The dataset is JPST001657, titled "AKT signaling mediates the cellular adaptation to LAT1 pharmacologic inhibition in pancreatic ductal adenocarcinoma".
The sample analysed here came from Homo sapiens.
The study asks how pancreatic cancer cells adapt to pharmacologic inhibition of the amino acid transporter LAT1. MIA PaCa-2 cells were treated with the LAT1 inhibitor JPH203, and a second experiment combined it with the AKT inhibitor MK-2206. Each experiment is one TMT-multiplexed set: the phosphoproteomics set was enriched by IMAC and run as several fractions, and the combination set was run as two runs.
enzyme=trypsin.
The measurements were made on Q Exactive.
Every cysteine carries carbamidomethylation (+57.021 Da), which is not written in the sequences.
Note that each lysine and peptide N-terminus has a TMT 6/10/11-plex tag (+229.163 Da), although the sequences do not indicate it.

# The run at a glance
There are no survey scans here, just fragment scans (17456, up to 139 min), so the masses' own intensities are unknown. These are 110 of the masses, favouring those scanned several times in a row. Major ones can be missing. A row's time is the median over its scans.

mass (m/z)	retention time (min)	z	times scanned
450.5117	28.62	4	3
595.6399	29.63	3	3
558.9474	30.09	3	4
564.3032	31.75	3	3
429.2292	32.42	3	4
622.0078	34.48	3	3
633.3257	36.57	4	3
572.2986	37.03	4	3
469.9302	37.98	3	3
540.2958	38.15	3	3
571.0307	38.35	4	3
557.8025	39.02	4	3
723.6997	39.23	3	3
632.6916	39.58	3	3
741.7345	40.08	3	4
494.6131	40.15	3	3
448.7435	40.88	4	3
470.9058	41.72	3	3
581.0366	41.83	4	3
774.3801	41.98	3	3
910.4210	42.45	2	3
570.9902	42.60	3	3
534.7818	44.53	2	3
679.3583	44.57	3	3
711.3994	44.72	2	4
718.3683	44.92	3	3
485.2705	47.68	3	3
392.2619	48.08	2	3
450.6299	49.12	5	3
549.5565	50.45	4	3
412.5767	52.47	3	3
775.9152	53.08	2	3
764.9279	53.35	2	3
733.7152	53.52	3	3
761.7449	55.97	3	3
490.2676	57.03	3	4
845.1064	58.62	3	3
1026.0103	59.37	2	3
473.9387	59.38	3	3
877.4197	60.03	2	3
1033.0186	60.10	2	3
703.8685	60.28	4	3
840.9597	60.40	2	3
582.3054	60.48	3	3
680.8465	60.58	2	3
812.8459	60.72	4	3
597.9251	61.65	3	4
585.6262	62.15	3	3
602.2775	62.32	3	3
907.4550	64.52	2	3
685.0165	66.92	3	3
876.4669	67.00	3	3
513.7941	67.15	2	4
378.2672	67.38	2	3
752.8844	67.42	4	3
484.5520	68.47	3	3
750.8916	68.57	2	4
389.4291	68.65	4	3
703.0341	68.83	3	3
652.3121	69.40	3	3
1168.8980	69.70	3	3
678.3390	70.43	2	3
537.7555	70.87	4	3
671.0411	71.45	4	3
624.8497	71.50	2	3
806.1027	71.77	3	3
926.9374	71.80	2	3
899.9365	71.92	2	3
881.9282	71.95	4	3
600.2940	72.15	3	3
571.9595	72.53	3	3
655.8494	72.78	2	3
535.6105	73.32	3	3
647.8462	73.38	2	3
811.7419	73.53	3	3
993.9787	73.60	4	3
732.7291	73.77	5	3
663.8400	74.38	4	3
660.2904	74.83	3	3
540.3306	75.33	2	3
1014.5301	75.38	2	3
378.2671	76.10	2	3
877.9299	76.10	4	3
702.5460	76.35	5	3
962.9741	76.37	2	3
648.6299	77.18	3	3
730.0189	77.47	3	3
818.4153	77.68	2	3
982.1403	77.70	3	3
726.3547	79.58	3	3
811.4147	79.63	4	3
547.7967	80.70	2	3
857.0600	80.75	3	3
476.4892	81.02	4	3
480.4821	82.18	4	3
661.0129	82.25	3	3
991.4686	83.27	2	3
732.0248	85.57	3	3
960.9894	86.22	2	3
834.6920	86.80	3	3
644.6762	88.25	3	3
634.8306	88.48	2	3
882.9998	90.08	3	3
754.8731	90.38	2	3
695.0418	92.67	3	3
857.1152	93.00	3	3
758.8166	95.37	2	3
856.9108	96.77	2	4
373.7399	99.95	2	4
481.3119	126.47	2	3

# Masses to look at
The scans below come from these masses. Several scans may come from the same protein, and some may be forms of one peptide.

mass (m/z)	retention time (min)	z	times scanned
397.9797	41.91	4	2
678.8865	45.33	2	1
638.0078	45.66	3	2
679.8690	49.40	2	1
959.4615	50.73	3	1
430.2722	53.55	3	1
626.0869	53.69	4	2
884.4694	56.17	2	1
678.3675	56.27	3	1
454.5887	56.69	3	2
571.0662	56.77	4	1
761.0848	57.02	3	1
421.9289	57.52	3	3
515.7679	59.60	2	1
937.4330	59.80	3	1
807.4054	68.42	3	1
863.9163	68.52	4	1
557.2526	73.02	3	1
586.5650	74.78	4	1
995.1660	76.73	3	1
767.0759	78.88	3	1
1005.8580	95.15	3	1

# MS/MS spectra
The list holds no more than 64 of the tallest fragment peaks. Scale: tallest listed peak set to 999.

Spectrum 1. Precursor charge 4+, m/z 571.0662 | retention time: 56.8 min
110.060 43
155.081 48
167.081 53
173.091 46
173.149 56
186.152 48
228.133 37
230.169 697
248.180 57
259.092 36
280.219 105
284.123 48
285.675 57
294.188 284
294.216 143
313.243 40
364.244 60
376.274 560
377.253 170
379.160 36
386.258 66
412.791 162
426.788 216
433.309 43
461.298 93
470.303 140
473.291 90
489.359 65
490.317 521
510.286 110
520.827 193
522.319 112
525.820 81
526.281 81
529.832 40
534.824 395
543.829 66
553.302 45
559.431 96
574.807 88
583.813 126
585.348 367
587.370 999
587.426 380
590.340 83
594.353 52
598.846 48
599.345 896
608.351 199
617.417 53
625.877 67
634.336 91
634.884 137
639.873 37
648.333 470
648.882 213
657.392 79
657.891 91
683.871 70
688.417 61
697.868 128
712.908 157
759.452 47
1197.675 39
Potential peptides: {"KPS[Phospho]VSEEVQATPNK": "95%"}
From: G patch domain-containing protein 8 (GPATCH8, Q9UKJ3)
Labelled peaks:
  155.081 internal AT-H2O
  173.091 internal AT
  228.133 internal VQ
  230.169 tag ion
  259.092 internal EE
  285.675 y(3)-NH3 2+
  294.188 y(3) 2+
  294.216 b(1) 2+
  376.274 y(1)
  377.253 b(3)-H3PO4 2+
  426.788 b(4)-H3PO4 2+
  470.303 b(5)-H3PO4 2+
  473.291 y(2)-NH3
  490.317 y(2)
  510.286 b(5)-H2O 2+
  534.824 b(6)-H3PO4 2+
  559.431 a(1)
  574.807 b(6)-H2O 2+
  583.813 b(6) 2+
  587.370 y(3)
  587.426 b(1)
  599.345 b(7)-H3PO4 2+
  648.333 b(7) 2+
  648.882 b(8)-H3PO4 2+
  688.417 y(4)
  697.868 b(8) 2+
  712.908 b(9)-H3PO4 2+
  759.452 y(5)
  1197.675 b(7)-H3PO4

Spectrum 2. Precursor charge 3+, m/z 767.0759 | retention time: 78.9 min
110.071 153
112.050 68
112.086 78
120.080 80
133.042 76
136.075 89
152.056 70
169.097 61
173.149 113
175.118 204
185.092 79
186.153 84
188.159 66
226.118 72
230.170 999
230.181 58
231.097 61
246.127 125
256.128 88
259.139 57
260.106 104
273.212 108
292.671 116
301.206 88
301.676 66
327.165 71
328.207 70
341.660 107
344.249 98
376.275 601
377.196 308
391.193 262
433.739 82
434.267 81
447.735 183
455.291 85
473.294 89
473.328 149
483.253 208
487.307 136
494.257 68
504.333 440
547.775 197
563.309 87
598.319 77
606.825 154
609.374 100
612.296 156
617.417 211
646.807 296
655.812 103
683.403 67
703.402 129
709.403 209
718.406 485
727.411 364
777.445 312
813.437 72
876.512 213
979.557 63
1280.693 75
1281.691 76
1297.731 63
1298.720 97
Potential peptides: {"RS[Phospho]EVLAEESIVCLQK": "99%"}
From: Protein regulator of cytokinesis 1 (PRC1, O43663)
Labelled peaks:
  112.086 Imm-R-NH3
  133.042 Imm-C(cam)
  230.170 tag ion
  260.106 internal VC
  292.671 b(3)-H3PO4 2+
  341.660 b(3) 2+
  376.275 y(1)
  391.193 b(4) 2+
  434.267 b(6)-H3PO4 2+
  447.735 b(5) 2+
  455.291 b(2)-H3PO4
  483.253 b(6) 2+
  487.307 y(2)-NH3
  504.333 y(2)
  547.775 b(7) 2+
  563.309 b(8)-H3PO4 2+
  606.825 b(9)-H3PO4 2+
  612.296 b(8) 2+
  617.417 y(3)
  646.807 b(9)-H2O 2+
  655.812 b(9) 2+
  683.403 b(4)-H3PO4
  777.445 y(4)
  876.512 y(5)

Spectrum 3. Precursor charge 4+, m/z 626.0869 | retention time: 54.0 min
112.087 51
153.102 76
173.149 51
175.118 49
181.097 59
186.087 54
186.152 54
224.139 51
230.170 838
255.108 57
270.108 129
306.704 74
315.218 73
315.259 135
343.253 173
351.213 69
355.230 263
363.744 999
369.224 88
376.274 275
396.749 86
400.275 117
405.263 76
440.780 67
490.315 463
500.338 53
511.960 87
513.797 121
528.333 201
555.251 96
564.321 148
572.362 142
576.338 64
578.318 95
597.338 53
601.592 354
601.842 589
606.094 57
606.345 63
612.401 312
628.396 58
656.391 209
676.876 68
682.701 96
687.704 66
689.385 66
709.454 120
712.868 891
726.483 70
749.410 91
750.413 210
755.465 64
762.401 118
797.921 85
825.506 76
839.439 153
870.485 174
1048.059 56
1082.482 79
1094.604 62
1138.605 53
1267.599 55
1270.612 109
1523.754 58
Potential peptides: {"IGQQVDREPGDVAT[Phospho]PPRK": "99%"}
From: Origin recognition complex subunit 6 (ORC6, Q9Y5N6)
Labelled peaks:
  112.087 Imm-R-NH3
  186.087 internal GQ
  230.170 tag ion
  270.108 internal PGD
  306.704 y(3)-NH3 2+
  315.218 y(3) 2+
  315.259 a(1)
  343.253 b(1)
  351.213 internal PPR
  355.230 y(4)-NH3 2+
  363.744 y(4) 2+
  376.274 y(1)
  400.275 b(2)
  405.263 y(5)-H3PO4 2+
  440.780 y(6)-H3PO4 2+
  490.315 y(7)-H3PO4 2+
  500.338 a(3)
  513.797 b(7) 2+
  528.333 b(3)
  576.338 y(9)-H3PO4 2+
  578.318 b(8) 2+
  601.592 precursor-H3PO4 4+
  601.842 precursor-H3PO4 4+ M+1
  612.401 y(3)-NH3
  628.396 a(4)
  656.391 b(4)
  689.385 y(11)-H3PO4 2+
  709.454 y(4)-NH3
  712.868 b(11) 2+
  726.483 y(4)
  755.465 b(5)
  762.401 b(12) 2+
  797.921 b(13) 2+
  839.439 b(14)-H3PO4 2+
  870.485 b(6)
  1138.605 b(8)-NH3

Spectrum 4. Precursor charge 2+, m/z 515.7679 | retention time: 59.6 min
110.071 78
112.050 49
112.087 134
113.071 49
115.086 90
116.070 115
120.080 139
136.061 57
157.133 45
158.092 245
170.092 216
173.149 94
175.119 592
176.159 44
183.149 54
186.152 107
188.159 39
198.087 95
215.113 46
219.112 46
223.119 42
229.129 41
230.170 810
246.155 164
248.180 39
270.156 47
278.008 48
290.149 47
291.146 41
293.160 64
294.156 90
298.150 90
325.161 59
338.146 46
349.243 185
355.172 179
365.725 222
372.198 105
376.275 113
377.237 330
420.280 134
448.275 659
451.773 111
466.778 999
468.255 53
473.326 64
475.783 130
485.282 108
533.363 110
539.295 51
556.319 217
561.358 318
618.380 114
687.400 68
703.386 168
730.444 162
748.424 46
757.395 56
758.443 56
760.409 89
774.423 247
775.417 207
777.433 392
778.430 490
Potential peptides: {"FAIGS[Phospho]AR": "99%"}
From: Serine/threonine-protein kinase Chk2 (CHEK2, O96017)
Labelled peaks:
  112.087 Imm-R-NH3
  120.080 Imm-F
  158.092 y(1)-NH3
  175.119 y(1)
  229.129 y(2)-NH3
  230.170 tag ion
  246.155 y(2)
  349.243 a(1)
  372.198 y(4)-H3PO4
  377.237 b(1)
  420.280 a(2)
  448.275 b(2)
  466.778 precursor-H3PO4 2+
  485.282 y(5)-H3PO4
  533.363 a(3)
  556.319 y(6)-H3PO4
  561.358 b(3)
  618.380 b(4)
  687.400 b(5)-H3PO4
  758.443 b(6)-H3PO4

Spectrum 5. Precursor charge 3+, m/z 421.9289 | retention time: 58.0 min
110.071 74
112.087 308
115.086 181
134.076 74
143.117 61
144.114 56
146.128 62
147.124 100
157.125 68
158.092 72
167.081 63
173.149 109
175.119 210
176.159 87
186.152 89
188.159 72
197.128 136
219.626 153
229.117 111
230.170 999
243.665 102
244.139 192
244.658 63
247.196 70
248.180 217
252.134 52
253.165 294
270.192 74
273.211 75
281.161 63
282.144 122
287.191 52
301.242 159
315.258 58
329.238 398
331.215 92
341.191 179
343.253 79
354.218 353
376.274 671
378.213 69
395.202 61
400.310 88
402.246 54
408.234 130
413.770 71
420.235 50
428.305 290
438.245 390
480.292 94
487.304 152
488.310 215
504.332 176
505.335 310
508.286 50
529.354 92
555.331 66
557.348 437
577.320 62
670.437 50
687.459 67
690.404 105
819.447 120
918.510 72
Potential peptides: {"VVELRPPS[Dehydrated]R": "90%"}
From: PHD and RING finger domain-containing protein 1 (PHRF1, Q9P1Y6)
Labelled peaks:
  112.087 Imm-R-NH3
  158.092 y(1)-NH3
  175.119 y(1)
  219.626 y(4) 2+
  230.170 tag ion
  244.139 y(2)
  301.242 a(1)
  329.238 b(1)
  341.191 y(3)
  354.218 y(6) 2+
  400.310 a(2)
  413.770 b(5) 2+
  420.235 y(4)-H2O
  428.305 b(2)
  438.245 y(4)
  529.354 a(3)
  557.348 b(3)
  577.320 y(5)-NH3
  670.437 b(4)
  690.404 y(6)-NH3
  819.447 y(7)-NH3
  918.510 y(8)-NH3

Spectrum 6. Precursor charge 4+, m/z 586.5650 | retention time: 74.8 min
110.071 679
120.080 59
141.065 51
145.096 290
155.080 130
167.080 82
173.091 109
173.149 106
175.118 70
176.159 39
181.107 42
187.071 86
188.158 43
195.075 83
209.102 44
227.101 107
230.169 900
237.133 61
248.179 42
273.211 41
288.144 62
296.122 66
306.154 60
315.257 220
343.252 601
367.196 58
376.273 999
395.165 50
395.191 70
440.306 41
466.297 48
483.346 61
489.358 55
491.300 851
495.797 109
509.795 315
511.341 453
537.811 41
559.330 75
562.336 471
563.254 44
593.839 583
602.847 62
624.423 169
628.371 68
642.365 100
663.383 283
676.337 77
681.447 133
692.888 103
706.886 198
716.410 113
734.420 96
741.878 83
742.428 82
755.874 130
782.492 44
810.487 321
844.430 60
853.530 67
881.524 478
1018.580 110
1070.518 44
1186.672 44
Potential peptides: {"LPALGEAHVS[Phospho]PEVATADK": "99%"}
From: PHD and RING finger domain-containing protein 1 (PHRF1, Q9P1Y6)
Labelled peaks:
  110.071 Imm-H
  145.096 internal AT-CO
  155.080 internal AT-H2O
  173.091 internal AT
  181.107 internal AH-CO
  187.071 internal GE
  209.102 internal AH
  227.101 internal PE
  230.169 tag ion
  237.133 internal HV
  315.257 a(1)
  343.252 b(1)
  376.273 y(1)
  395.165 internal GEAH
  440.306 b(2)
  483.346 a(3)
  491.300 y(2)
  509.795 b(8) 2+
  511.341 b(3)
  559.330 b(9) 2+
  562.336 y(3)
  593.839 b(10)-H3PO4 2+
  624.423 b(4)
  642.365 b(11)-H3PO4 2+
  663.383 y(4)
  681.447 b(5)
  706.886 b(12)-H3PO4 2+
  716.410 y(5)-H2O
  734.420 y(5)
  755.874 b(12) 2+
  782.492 a(6)
  810.487 b(6)
  853.530 a(7)
  881.524 b(7)
  1018.580 b(8)
  1186.672 b(10)-H3PO4

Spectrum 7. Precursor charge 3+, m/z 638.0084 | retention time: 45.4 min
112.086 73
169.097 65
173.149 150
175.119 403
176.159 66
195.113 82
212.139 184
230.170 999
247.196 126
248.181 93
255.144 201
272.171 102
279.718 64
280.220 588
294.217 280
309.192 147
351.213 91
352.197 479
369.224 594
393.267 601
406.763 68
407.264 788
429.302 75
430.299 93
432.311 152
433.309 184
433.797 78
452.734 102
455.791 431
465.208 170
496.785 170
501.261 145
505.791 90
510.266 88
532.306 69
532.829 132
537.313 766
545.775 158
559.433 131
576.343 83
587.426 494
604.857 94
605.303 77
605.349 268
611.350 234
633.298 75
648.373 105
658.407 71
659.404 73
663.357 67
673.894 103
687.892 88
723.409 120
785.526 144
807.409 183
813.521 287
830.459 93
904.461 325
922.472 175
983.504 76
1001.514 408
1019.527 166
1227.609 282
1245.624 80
Potential peptides: {"KPEPPGSGS[Phospho]PAPPR": "99%"}
From: G patch domain-containing protein 8 (GPATCH8, Q9UKJ3)
Labelled peaks:
  112.086 Imm-R-NH3
  169.097 internal PA
  175.119 y(1)
  195.113 internal PP
  230.170 tag ion
  255.144 y(2)-NH3
  272.171 y(2)
  294.217 b(1) 2+
  351.213 y(3)-H2O
  352.197 y(3)-NH3
  369.224 y(3)
  407.264 b(3) 2+
  452.734 y(10)-H3PO4 2+
  455.791 b(4) 2+
  501.261 y(11)-H3PO4 2+
  532.829 b(6) 2+
  537.313 y(5)
  559.433 a(1)
  576.343 b(7) 2+
  587.426 b(1)
  604.857 b(8) 2+
  605.349 precursor-H3PO4 3+
  663.357 y(7)-H3PO4
  687.892 b(10)-H3PO4 2+
  723.409 b(11)-H3PO4 2+
  785.526 a(3)
  807.409 y(9)-H3PO4
  813.521 b(3)
  904.461 y(10)-H3PO4
  1001.514 y(11)-H3PO4
  1227.609 y(13)-H3PO4

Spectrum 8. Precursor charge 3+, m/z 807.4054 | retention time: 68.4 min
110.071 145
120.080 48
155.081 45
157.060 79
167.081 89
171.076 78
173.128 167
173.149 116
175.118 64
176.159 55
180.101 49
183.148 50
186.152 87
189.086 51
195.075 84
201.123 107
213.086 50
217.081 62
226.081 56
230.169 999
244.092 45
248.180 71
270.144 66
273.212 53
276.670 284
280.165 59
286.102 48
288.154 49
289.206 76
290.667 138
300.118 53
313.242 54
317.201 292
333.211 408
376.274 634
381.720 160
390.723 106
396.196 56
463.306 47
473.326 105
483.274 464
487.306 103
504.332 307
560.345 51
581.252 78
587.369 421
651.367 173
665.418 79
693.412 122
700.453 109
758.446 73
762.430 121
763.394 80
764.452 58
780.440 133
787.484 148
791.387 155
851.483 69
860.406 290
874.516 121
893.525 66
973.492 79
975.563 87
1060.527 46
Potential peptides: {"SPS[Phospho]PISISSSETSSIM[Oxidation]QK": "98%"}
From: Centrosome-associated protein 350 (CEP350, Q5VT06)
Labelled peaks:
  230.169 tag ion
  270.144 internal SIS-H2O
  288.154 internal SIS
  289.206 a(1)
  317.201 b(1)
  376.274 y(1)
  483.274 b(3)-H3PO4
  487.306 y(2)-NH3
  504.332 y(2)
  581.252 b(3)
  587.369 y(3)-CH4SO
  651.367 y(3)
  693.412 b(5)-H3PO4
  700.453 y(4)-CH4SO
  763.394 a(5)
  764.452 y(4)
  780.440 b(6)-H3PO4
  787.484 y(5)-CH4SO
  791.387 b(5)
  851.483 y(5)
  860.406 b(6)-H2O
  874.516 y(6)-CH4SO
  893.525 b(7)-H3PO4
  973.492 b(7)-H2O
  975.563 y(7)-CH4SO
  1060.527 b(8)-H2O

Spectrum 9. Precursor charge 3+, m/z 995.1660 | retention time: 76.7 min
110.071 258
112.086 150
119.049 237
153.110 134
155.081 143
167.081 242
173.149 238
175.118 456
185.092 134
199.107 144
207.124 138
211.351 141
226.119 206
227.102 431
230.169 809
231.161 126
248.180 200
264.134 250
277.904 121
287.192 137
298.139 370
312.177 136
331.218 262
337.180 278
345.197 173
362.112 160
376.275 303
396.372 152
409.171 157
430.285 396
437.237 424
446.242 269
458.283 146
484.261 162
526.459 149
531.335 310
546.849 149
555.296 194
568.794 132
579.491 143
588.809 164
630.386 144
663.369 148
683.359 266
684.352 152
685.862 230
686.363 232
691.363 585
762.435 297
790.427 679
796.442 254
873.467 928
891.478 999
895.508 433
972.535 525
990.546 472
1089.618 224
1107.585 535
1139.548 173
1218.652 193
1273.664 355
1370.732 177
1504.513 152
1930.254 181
Potential peptides: {"TVTCVTVVEPEAPPS[Phospho]PDVLQAATHR": "99%"}
From: PHD and RING finger domain-containing protein 1 (PHRF1, Q9P1Y6)
Labelled peaks:
  110.071 Imm-H
  112.086 Imm-R-NH3
  175.118 y(1)
  199.107 internal EP-CO
  227.102 internal EP
  230.169 tag ion
  298.139 internal PEA
  312.177 y(2)
  331.218 b(1)
  362.112 internal PPS[Phospho]
  430.285 b(2)
  484.261 y(4)
  531.335 b(3)
  555.296 y(5)
  588.809 y(11)-H3PO4 2+
  663.369 a(4)
  683.359 y(6)
  685.862 y(13)-H3PO4 2+
  686.363 y(13)-H3PO4 2+ M+1
  691.363 b(4)
  762.435 a(5)
  790.427 b(5)
  796.442 y(7)
  873.467 b(6)-H2O
  891.478 b(6)
  895.508 y(8)
  972.535 b(7)-H2O
  990.546 b(7)
  1089.618 b(8)
  1107.585 y(10)
  1218.652 b(9)
  1273.664 y(12)-H3PO4
  1370.732 y(13)-H3PO4

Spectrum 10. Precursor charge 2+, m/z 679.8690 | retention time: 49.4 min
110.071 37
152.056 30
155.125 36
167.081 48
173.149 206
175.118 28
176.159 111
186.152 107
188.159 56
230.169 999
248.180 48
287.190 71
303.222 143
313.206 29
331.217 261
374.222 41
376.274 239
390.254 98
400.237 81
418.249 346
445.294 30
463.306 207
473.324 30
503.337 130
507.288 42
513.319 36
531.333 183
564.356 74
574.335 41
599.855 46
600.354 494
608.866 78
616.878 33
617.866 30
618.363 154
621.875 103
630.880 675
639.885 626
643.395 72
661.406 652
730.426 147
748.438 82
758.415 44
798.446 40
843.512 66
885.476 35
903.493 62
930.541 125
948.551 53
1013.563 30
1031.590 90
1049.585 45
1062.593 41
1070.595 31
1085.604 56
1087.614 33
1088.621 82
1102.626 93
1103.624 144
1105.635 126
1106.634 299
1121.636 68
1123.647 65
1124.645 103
Potential peptides: {"TSLS[Phospho]PTSK": "98%"}
From: EH domain-binding protein 1 (EHBP1, Q8NDI1)
Labelled peaks:
  230.169 tag ion
  303.222 a(1)
  331.217 b(1)
  376.274 y(1)
  390.254 a(2)
  400.237 b(2)-H2O
  418.249 b(2)
  445.294 y(2)-H2O
  463.306 y(2)
  503.337 a(3)
  513.319 b(3)-H2O
  531.333 b(3)
  564.356 y(3)
  600.354 b(4)-H3PO4
  630.880 precursor-H3PO4 2+
  643.395 y(4)-H2O
  661.406 y(4)
  730.426 y(5)-H3PO4
  798.446 b(6)-H3PO4
  843.512 y(6)-H3PO4
  930.541 y(7)-H3PO4

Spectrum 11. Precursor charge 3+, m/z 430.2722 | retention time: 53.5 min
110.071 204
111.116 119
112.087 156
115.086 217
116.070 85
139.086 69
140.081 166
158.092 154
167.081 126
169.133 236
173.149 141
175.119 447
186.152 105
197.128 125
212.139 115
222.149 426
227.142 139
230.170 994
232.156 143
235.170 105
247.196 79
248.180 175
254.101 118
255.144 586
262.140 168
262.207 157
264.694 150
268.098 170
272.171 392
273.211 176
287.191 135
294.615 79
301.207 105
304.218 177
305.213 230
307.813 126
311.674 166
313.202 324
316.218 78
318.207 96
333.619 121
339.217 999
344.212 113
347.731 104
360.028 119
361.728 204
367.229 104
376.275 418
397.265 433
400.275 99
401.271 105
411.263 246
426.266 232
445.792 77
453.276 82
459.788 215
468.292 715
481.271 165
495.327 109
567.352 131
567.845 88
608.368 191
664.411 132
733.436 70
Potential peptides: {"GRLS[Dehydrated]PVPVPR": "90%"}
From: RNA-binding protein Raly (RALY, Q9UKM9)
Labelled peaks:
  112.087 Imm-R-NH3
  158.092 y(1)-NH3
  175.119 y(1)
  222.149 b(2) 2+
  230.170 tag ion
  255.144 y(2)-NH3
  272.171 y(2)
  287.191 b(1)
  313.202 b(4) 2+
  361.728 b(5) 2+
  411.263 b(6) 2+
  426.266 b(2)-NH3
  459.788 b(7) 2+
  468.292 y(4)
  608.368 b(4)-NH3
  664.411 y(6)
  733.436 y(7)

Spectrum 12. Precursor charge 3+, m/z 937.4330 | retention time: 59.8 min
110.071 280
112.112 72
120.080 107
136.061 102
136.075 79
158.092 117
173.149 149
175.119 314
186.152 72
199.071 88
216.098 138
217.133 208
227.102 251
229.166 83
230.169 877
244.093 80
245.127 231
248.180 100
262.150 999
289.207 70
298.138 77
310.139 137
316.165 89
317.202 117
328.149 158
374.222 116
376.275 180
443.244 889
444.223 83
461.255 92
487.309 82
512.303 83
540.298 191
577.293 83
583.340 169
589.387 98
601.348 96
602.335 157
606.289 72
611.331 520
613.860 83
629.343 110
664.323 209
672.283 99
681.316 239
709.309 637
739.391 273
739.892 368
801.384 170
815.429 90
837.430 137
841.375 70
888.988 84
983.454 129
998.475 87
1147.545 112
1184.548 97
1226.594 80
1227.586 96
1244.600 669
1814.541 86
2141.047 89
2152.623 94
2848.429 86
Potential peptides: {"SGS[Phospho]PAPETTNESVPFAQHSSLDSR": "98%"}
From: Histone-lysine N-methyltransferase SETD1A (SETD1A, O15047)
Labelled peaks:
  110.071 Imm-H
  120.080 Imm-F
  158.092 y(1)-NH3
  175.119 y(1)
  216.098 internal TN
  227.102 internal PE
  230.169 tag ion
  244.093 internal NE
  245.127 y(2)-NH3
  262.150 y(2)
  289.207 a(1)
  298.138 internal APE
  310.139 internal PET-H2O
  316.165 internal PFA
  317.202 b(1)
  328.149 internal PET
  374.222 b(2)
  443.244 b(3)-H3PO4
  444.223 internal PFAQ
  540.298 b(4)-H3PO4
  577.293 y(5)
  611.331 b(5)-H3PO4
  664.323 y(6)
  672.283 internal PETTNE
  681.316 a(5)
  709.309 b(5)
  801.384 y(7)
  837.430 b(7)-H3PO4
  983.454 y(9)-NH3
  1147.545 y(10)
  1226.594 y(11)-H2O
  1244.600 y(11)

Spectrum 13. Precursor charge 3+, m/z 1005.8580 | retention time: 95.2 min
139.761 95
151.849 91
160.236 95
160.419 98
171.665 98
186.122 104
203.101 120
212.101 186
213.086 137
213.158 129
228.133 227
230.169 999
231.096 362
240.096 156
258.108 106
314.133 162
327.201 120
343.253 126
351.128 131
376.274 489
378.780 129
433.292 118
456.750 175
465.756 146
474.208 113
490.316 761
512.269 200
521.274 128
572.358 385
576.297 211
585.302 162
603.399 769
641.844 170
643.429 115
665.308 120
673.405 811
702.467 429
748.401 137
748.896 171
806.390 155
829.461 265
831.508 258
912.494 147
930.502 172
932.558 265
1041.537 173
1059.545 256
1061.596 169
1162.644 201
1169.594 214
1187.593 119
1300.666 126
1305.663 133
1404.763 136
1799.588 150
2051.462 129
Potential peptides: {"LTQTSS[Phospho]TEQLNVLETETEVLNK": "45%", "LTQTS[Phospho]STEQLNVLETETEVLNK": "30%", "LTQTSST[Phospho]EQLNVLETETEVLNK": "20%"}
The peaks do not settle the modification site.
From: WD repeat-containing protein 44 (WDR44, Q5JSH3)
Labelled peaks, assuming the first:
  203.101 internal TE-CO
  213.086 internal TE-H2O
  213.158 internal VL
  228.133 internal LN
  230.169 tag ion
  231.096 internal TE
  240.096 internal EQ-H2O
  258.108 internal EQ
  327.201 internal LNV
  343.253 b(1)
  376.274 y(1)
  490.316 y(2)
  572.358 b(3)
  603.399 y(3)
  673.405 b(4)
  702.467 y(4)
  829.461 b(6)-H3PO4
  831.508 y(5)
  930.502 b(7)-H3PO4
  932.558 y(6)
  1059.545 b(8)-H3PO4
  1061.596 y(7)
  1162.644 y(8)
  1404.763 y(10)

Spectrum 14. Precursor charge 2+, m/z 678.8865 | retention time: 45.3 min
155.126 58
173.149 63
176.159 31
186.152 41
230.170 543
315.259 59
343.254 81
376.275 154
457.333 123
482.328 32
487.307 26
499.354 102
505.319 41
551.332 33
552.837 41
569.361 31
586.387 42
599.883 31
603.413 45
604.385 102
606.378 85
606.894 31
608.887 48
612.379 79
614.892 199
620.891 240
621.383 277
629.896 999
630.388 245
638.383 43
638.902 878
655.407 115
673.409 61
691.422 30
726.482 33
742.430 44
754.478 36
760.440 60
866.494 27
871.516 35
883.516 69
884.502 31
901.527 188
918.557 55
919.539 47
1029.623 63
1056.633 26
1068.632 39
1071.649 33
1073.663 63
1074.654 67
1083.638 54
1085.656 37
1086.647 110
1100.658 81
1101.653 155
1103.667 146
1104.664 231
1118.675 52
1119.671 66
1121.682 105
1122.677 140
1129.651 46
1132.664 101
Potential peptides: {"IRSS[Phospho]VEK": "98%"}
From: Peptidyl-prolyl cis-trans isomerase G (PPIG, Q13427)
Labelled peaks:
  230.170 tag ion
  315.259 a(1)
  343.254 b(1)
  376.275 y(1)
  482.328 b(2)-NH3
  487.307 y(2)-H2O
  499.354 b(2)
  505.319 y(2)
  569.361 b(3)-NH3
  586.387 b(3)
  604.385 y(3)
  629.896 precursor-H3PO4 2+
  655.407 b(4)-H3PO4
  673.409 y(4)-H3PO4
  754.478 b(5)-H3PO4
  760.440 y(5)-H3PO4
  883.516 b(6)-H3PO4

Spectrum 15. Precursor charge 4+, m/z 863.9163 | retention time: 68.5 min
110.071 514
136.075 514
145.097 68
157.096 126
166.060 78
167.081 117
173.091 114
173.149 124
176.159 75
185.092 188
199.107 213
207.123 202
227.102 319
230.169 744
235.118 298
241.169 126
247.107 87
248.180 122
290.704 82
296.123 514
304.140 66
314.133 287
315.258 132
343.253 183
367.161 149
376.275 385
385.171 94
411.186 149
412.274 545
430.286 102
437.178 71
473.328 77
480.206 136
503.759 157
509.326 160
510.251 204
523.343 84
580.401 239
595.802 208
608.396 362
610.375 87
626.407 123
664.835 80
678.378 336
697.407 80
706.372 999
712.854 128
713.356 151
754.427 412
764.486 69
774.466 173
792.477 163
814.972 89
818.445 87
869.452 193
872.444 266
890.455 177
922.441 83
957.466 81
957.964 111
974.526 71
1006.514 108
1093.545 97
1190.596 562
Potential peptides: {"IS[Phospho]PVPSPESAYTAETTSPHPSHDGSSFK picked at isotope +1": "99%"}
From: Protein DBF4 homolog A (DBF4, Q9UBU7)
Labelled peaks:
  110.071 Imm-H
  136.075 Imm-Y
  145.097 internal TA-CO
  157.096 internal PS-CO
  167.081 internal PS-H2O
  173.091 internal TA
  185.092 internal PS
  199.107 internal PE-CO
  207.123 internal PH-CO
  227.102 internal PE
  230.169 tag ion
  235.118 internal PH
  296.123 internal SPE-H2O
  314.133 internal SPE
  315.258 a(1)
  343.253 b(1)
  376.275 y(1)
  385.171 internal PESA
  411.186 internal PSPE
  412.274 b(2)-H3PO4
  437.178 internal PSHD
  503.759 y(7) 2+
  509.326 b(3)-H3PO4
  510.251 b(2)
  523.343 y(2)
  595.802 y(9) 2+
  608.396 b(4)-H3PO4
  610.375 y(3)
  678.378 a(4)
  697.407 y(4)
  706.372 b(4)
  712.854 y(11) 2+
  713.356 y(11) 2+ M+1
  754.427 y(5)
  792.477 b(6)-H3PO4
  869.452 y(6)
  872.444 b(6)-H2O
  890.455 b(6)
  957.466 y(16) 2+
  957.964 y(16) 2+ M+1
  1006.514 y(7)
  1093.545 y(8)
  1190.596 y(9)

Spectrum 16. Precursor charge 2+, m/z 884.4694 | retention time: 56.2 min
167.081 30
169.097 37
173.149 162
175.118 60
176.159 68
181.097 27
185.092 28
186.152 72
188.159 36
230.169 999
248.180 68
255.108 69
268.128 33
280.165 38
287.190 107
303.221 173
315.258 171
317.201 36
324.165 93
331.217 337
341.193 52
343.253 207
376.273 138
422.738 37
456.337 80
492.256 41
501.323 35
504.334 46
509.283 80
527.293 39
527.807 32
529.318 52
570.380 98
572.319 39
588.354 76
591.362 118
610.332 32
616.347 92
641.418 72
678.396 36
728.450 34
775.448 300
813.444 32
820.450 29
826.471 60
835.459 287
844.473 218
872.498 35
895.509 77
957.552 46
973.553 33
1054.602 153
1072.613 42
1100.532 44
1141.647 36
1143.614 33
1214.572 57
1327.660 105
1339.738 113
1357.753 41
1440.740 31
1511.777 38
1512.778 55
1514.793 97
Potential peptides: {"TPTSPLS[Phospho]PSSQK": "99%"}
From: Centrosome-associated protein 350 (CEP350, Q5VT06)
Labelled peaks:
  230.169 tag ion
  303.221 a(1)
  331.217 b(1)
  376.273 y(1)
  422.738 y(6)-H3PO4 2+
  501.323 a(3)
  504.334 y(2)
  527.807 y(8)-H3PO4 2+
  529.318 b(3)
  588.354 a(4)
  591.362 y(3)
  616.347 b(4)
  678.396 y(4)
  775.448 y(5)
  844.473 y(6)-H3PO4
  895.509 b(7)-H3PO4
  957.552 y(7)-H3PO4
  1054.602 y(8)-H3PO4
  1141.647 y(9)-H3PO4
  1339.738 y(11)-H3PO4

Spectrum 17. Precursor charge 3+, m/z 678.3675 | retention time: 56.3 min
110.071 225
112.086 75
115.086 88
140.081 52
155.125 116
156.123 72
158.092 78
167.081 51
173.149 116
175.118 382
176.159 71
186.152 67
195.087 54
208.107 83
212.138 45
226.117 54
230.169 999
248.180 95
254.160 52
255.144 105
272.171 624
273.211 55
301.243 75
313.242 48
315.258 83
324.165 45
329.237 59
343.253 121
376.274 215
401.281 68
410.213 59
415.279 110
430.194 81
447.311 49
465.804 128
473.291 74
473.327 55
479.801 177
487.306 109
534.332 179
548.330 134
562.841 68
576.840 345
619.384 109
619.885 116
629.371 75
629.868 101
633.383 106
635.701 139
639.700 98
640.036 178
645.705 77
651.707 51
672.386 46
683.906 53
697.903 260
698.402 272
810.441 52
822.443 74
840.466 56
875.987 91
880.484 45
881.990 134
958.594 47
Potential peptides: {"LKEEHGIELSS[Phospho]PR": "95%", "LKEEHGIELS[Phospho]SPR": "5%"}
The peaks do not settle the modification site.
From: Chromodomain-helicase-DNA-binding protein 2 (CHD2, O14647)
Labelled peaks, assuming the first:
  110.071 Imm-H
  112.086 Imm-R-NH3
  158.092 y(1)-NH3
  175.118 y(1)
  230.169 tag ion
  254.160 y(2)-H2O
  255.144 y(2)-NH3
  272.171 y(2)
  315.258 a(1)
  343.253 b(1)
  415.279 b(3) 2+
  479.801 b(4) 2+
  548.330 b(5) 2+
  576.840 b(6) 2+
  633.383 b(7) 2+
  645.705 precursor-H3PO4 3+
  697.903 b(8) 2+
  698.402 b(8) 2+ M+1
  958.594 b(4)

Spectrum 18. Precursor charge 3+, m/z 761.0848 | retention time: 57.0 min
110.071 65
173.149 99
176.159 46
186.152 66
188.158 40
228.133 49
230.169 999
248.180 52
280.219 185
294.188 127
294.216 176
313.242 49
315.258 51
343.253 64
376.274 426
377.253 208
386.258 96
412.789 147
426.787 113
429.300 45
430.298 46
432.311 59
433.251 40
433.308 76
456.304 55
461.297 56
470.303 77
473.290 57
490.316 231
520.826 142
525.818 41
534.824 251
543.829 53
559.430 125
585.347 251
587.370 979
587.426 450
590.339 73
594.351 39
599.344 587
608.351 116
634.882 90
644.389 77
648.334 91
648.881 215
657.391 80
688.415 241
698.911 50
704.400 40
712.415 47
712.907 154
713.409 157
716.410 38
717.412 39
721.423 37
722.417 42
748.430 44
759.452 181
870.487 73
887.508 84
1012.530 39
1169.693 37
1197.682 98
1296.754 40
The same neutral mass as scan 1, at another charge and at about the same time. Recurring here: that scan's b(1) 2+, b(7) 2+, y(1), y(2), y(3), y(3) 2+, y(4) and y(5).
Potential peptides: {"KPS[Phospho]VSEEVQATPNK": "90%", "KPSVS[Phospho]EEVQATPNK": "5%"}
The peaks do not settle the modification site.
From: G patch domain-containing protein 8 (GPATCH8, Q9UKJ3)
Labelled peaks, assuming the first:
  228.133 internal VQ
  230.169 tag ion
  294.188 y(3) 2+
  294.216 b(1) 2+
  376.274 y(1)
  377.253 b(3)-H3PO4 2+
  426.787 b(4)-H3PO4 2+
  470.303 b(5)-H3PO4 2+
  473.290 y(2)-NH3
  490.316 y(2)
  534.824 b(6)-H3PO4 2+
  559.430 a(1)
  587.370 y(3)
  587.426 b(1)
  599.344 b(7)-H3PO4 2+
  648.334 b(7) 2+
  648.881 b(8)-H3PO4 2+
  688.415 y(4)
  712.907 b(9)-H3PO4 2+
  713.409 b(9)-H3PO4 2+ M+1
  748.430 b(10)-H3PO4 2+
  759.452 y(5)
  870.487 y(6)-NH3
  887.508 y(6)
  1197.682 b(7)-H3PO4
  1296.754 b(8)-H3PO4

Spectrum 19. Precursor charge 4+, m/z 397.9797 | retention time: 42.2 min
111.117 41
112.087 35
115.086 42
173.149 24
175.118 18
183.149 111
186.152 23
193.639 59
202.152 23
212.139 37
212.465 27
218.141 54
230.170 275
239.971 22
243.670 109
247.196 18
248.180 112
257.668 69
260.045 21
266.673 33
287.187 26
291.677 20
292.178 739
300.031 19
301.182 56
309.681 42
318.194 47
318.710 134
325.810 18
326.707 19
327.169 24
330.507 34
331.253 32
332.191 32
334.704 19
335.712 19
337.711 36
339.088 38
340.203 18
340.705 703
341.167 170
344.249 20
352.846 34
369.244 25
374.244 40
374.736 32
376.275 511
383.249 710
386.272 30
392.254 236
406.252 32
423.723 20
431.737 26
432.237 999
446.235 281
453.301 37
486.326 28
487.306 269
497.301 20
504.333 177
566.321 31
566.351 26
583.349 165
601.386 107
Potential peptides: {"RQS[Phospho]PLPPQK": "99%"}
From: Protein SET (SET, Q01105)
Labelled peaks:
  112.087 Imm-R-NH3
  193.639 b(1) 2+
  230.170 tag ion
  257.668 b(2) 2+
  292.178 b(3)-H3PO4 2+
  340.705 b(4)-H3PO4 2+
  341.167 b(3) 2+
  376.275 y(1)
  386.272 b(1)
  446.235 b(5) 2+
  486.326 y(2)-H2O
  487.306 y(2)-NH3
  497.301 b(2)-NH3
  504.333 y(2)
  583.349 b(3)-H3PO4
  601.386 y(3)

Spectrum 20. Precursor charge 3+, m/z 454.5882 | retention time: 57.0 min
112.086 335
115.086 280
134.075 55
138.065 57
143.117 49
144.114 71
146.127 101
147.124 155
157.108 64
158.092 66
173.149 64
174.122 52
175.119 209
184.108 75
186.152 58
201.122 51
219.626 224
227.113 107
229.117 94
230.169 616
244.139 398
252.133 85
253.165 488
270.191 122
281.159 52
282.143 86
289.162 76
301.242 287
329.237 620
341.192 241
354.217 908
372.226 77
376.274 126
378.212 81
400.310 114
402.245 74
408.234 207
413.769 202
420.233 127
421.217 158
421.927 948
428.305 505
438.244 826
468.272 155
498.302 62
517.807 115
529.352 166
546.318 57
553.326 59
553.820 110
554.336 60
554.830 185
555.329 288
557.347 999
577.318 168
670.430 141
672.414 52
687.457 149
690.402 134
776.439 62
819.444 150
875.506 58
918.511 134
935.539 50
Relative to scan 5, the neutral mass is about 97.98 Da heavier. Shared peaks include scan 5's b(1), b(2), b(3), b(4), b(5) 2+ and y(1).
Potential peptides: {"VVELRPPS[Phospho]R": "99%"}
From: PHD and RING finger domain-containing protein 1 (PHRF1, Q9P1Y6)
Labelled peaks:
  112.086 Imm-R-NH3
  157.108 y(1)-H2O
  158.092 y(1)-NH3
  175.119 y(1)
  201.122 internal VE-CO
  219.626 y(4)-H3PO4 2+
  229.117 internal VE
  230.169 tag ion
  244.139 y(2)-H3PO4
  270.191 internal LR
  301.242 a(1)
  329.237 b(1)
  341.192 y(3)-H3PO4
  354.217 y(6)-H3PO4 2+
  400.310 a(2)
  413.769 b(5) 2+
  421.927 precursor-H3PO4 3+
  428.305 b(2)
  438.244 y(4)-H3PO4
  468.272 y(8)-H3PO4 2+
  498.302 internal VELR
  529.352 a(3)
  557.347 b(3)
  670.430 b(4)
  935.539 y(8)-H3PO4

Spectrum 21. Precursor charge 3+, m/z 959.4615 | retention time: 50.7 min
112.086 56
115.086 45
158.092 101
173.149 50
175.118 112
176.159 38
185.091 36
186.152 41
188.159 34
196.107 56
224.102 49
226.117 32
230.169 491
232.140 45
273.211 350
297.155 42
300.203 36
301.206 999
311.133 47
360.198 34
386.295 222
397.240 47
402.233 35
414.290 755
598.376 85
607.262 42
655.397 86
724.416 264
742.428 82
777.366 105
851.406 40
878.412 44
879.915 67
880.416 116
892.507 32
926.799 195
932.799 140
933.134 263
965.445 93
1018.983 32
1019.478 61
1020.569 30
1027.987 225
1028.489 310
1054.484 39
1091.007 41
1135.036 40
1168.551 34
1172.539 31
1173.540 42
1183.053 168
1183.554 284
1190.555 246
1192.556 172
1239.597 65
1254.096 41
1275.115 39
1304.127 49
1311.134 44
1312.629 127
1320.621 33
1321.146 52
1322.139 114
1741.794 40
Potential peptides: {"ALPSGS[Phospho]PAQGPSGNRPQSTGLSCQGR": "99%"}
From: PHD and RING finger domain-containing protein 1 (PHRF1, Q9P1Y6)
Labelled peaks:
  112.086 Imm-R-NH3
  158.092 y(1)-NH3
  175.118 y(1)
  185.091 internal PS
  226.117 internal PQ
  230.169 tag ion
  232.140 y(2)
  273.211 a(1)
  297.155 internal PAQ
  301.206 b(1)
  360.198 y(3)
  386.295 a(2)
  414.290 b(2)
  598.376 b(4)
  607.262 y(5)
  655.397 b(5)
  724.416 b(6)-H3PO4
  777.366 y(7)
  851.406 y(16) 2+
  878.412 y(8)
  879.915 y(17) 2+
  880.416 y(17) 2+ M+1
  892.507 b(8)-H3PO4
  926.799 precursor-H3PO4 3+
  965.445 y(9)
  1018.983 y(20)-H2O 2+
  1019.478 y(20)-NH3 2+
  1020.569 b(9)-H3PO4
  1027.987 y(20) 2+
  1028.489 y(20) 2+ M+1
  1091.007 y(22)-H3PO4 2+
  1172.539 y(11)-H2O
  1173.540 y(11)-H2O M+1
  1183.053 y(24)-H3PO4 2+
  1183.554 y(24)-H3PO4 2+ M+1
  1190.555 y(11)
  1239.597 y(25)-H3PO4 2+
  1741.794 y(17)-NH3

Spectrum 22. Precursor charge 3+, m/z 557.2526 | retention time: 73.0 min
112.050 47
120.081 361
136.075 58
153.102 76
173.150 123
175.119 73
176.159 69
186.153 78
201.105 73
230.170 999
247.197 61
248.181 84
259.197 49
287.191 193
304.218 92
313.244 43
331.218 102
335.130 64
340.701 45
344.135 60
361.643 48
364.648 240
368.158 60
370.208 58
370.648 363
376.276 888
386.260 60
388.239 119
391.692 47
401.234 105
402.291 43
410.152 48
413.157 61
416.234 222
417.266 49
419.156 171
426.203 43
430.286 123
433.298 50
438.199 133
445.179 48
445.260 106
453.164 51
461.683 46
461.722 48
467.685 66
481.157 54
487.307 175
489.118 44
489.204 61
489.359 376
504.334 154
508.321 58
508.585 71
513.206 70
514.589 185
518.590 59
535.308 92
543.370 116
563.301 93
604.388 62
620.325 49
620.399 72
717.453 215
Potential peptides: not identified

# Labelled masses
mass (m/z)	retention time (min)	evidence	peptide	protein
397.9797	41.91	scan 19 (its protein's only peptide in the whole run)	RQS[Phospho]PLPPQK	SET (rests on one peptide)
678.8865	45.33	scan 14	IRSS[Phospho]VEK	PPIG
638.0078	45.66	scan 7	KPEPPGSGS[Phospho]PAPPR	GPATCH8
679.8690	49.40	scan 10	TSLS[Phospho]PTSK	EHBP1
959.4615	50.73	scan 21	ALPSGS[Phospho]PAQGPSGNRPQSTGLSCQGR	PHRF1
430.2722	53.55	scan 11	GRLS[Dehydrated]PVPVPR	RALY
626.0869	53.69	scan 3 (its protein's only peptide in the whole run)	IGQQVDREPGDVAT[Phospho]PPRK	ORC6 (rests on one peptide)
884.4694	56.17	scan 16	TPTSPLS[Phospho]PSSQK	CEP350
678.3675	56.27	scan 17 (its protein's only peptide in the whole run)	LKEEHGIELSS[Phospho]PR (site uncertain)	CHD2 (rests on one peptide)
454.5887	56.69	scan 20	VVELRPPS[Phospho]R	PHRF1
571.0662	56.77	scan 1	KPS[Phospho]VSEEVQATPNK	GPATCH8
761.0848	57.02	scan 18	KPS[Phospho]VSEEVQATPNK (site uncertain)	GPATCH8
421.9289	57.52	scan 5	VVELRPPS[Dehydrated]R	PHRF1
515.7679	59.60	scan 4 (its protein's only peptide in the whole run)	FAIGS[Phospho]AR	CHEK2 (rests on one peptide)
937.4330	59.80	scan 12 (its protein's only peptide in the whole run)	SGS[Phospho]PAPETTNESVPFAQHSSLDSR	SETD1A (rests on one peptide)
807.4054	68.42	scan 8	SPS[Phospho]PISISSSETSSIM[Oxidation]QK	CEP350
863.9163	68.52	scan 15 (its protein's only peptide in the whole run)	IS[Phospho]PVPSPESAYTAETTSPHPSHDGSSFK picked at isotope +1	DBF4 (rests on one peptide)
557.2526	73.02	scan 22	unknown	-
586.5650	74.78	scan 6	LPALGEAHVS[Phospho]PEVATADK	PHRF1
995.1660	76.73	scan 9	TVTCVTVVEPEAPPS[Phospho]PDVLQAATHR	PHRF1
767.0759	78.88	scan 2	RS[Phospho]EVLAEESIVCLQK	PRC1
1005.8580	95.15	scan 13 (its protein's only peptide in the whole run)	LTQTSS[Phospho]TEQLNVLETETEVLNK (site uncertain)	WDR44 (rests on one peptide)

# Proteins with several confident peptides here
- Scans 1, 7 and 18: 2 peptides of G patch domain-containing protein 8 (GPATCH8, Q9UKJ3). These scans cover residues 732-745 and 1105-1118 of its 1502 residues.
- Scans 5, 6, 9, 20 and 21: 4 peptides of PHD and RING finger domain-containing protein 1 (PHRF1, Q9P1Y6). These scans cover residues 563-588, 959-992 and 1220-1237 of its 1649 residues.
- Scans 8 and 16: 2 peptides of Centrosome-associated protein 350 (CEP350, Q5VT06). These scans cover residues 1253-1264 and 1828-1845 of its 3117 residues.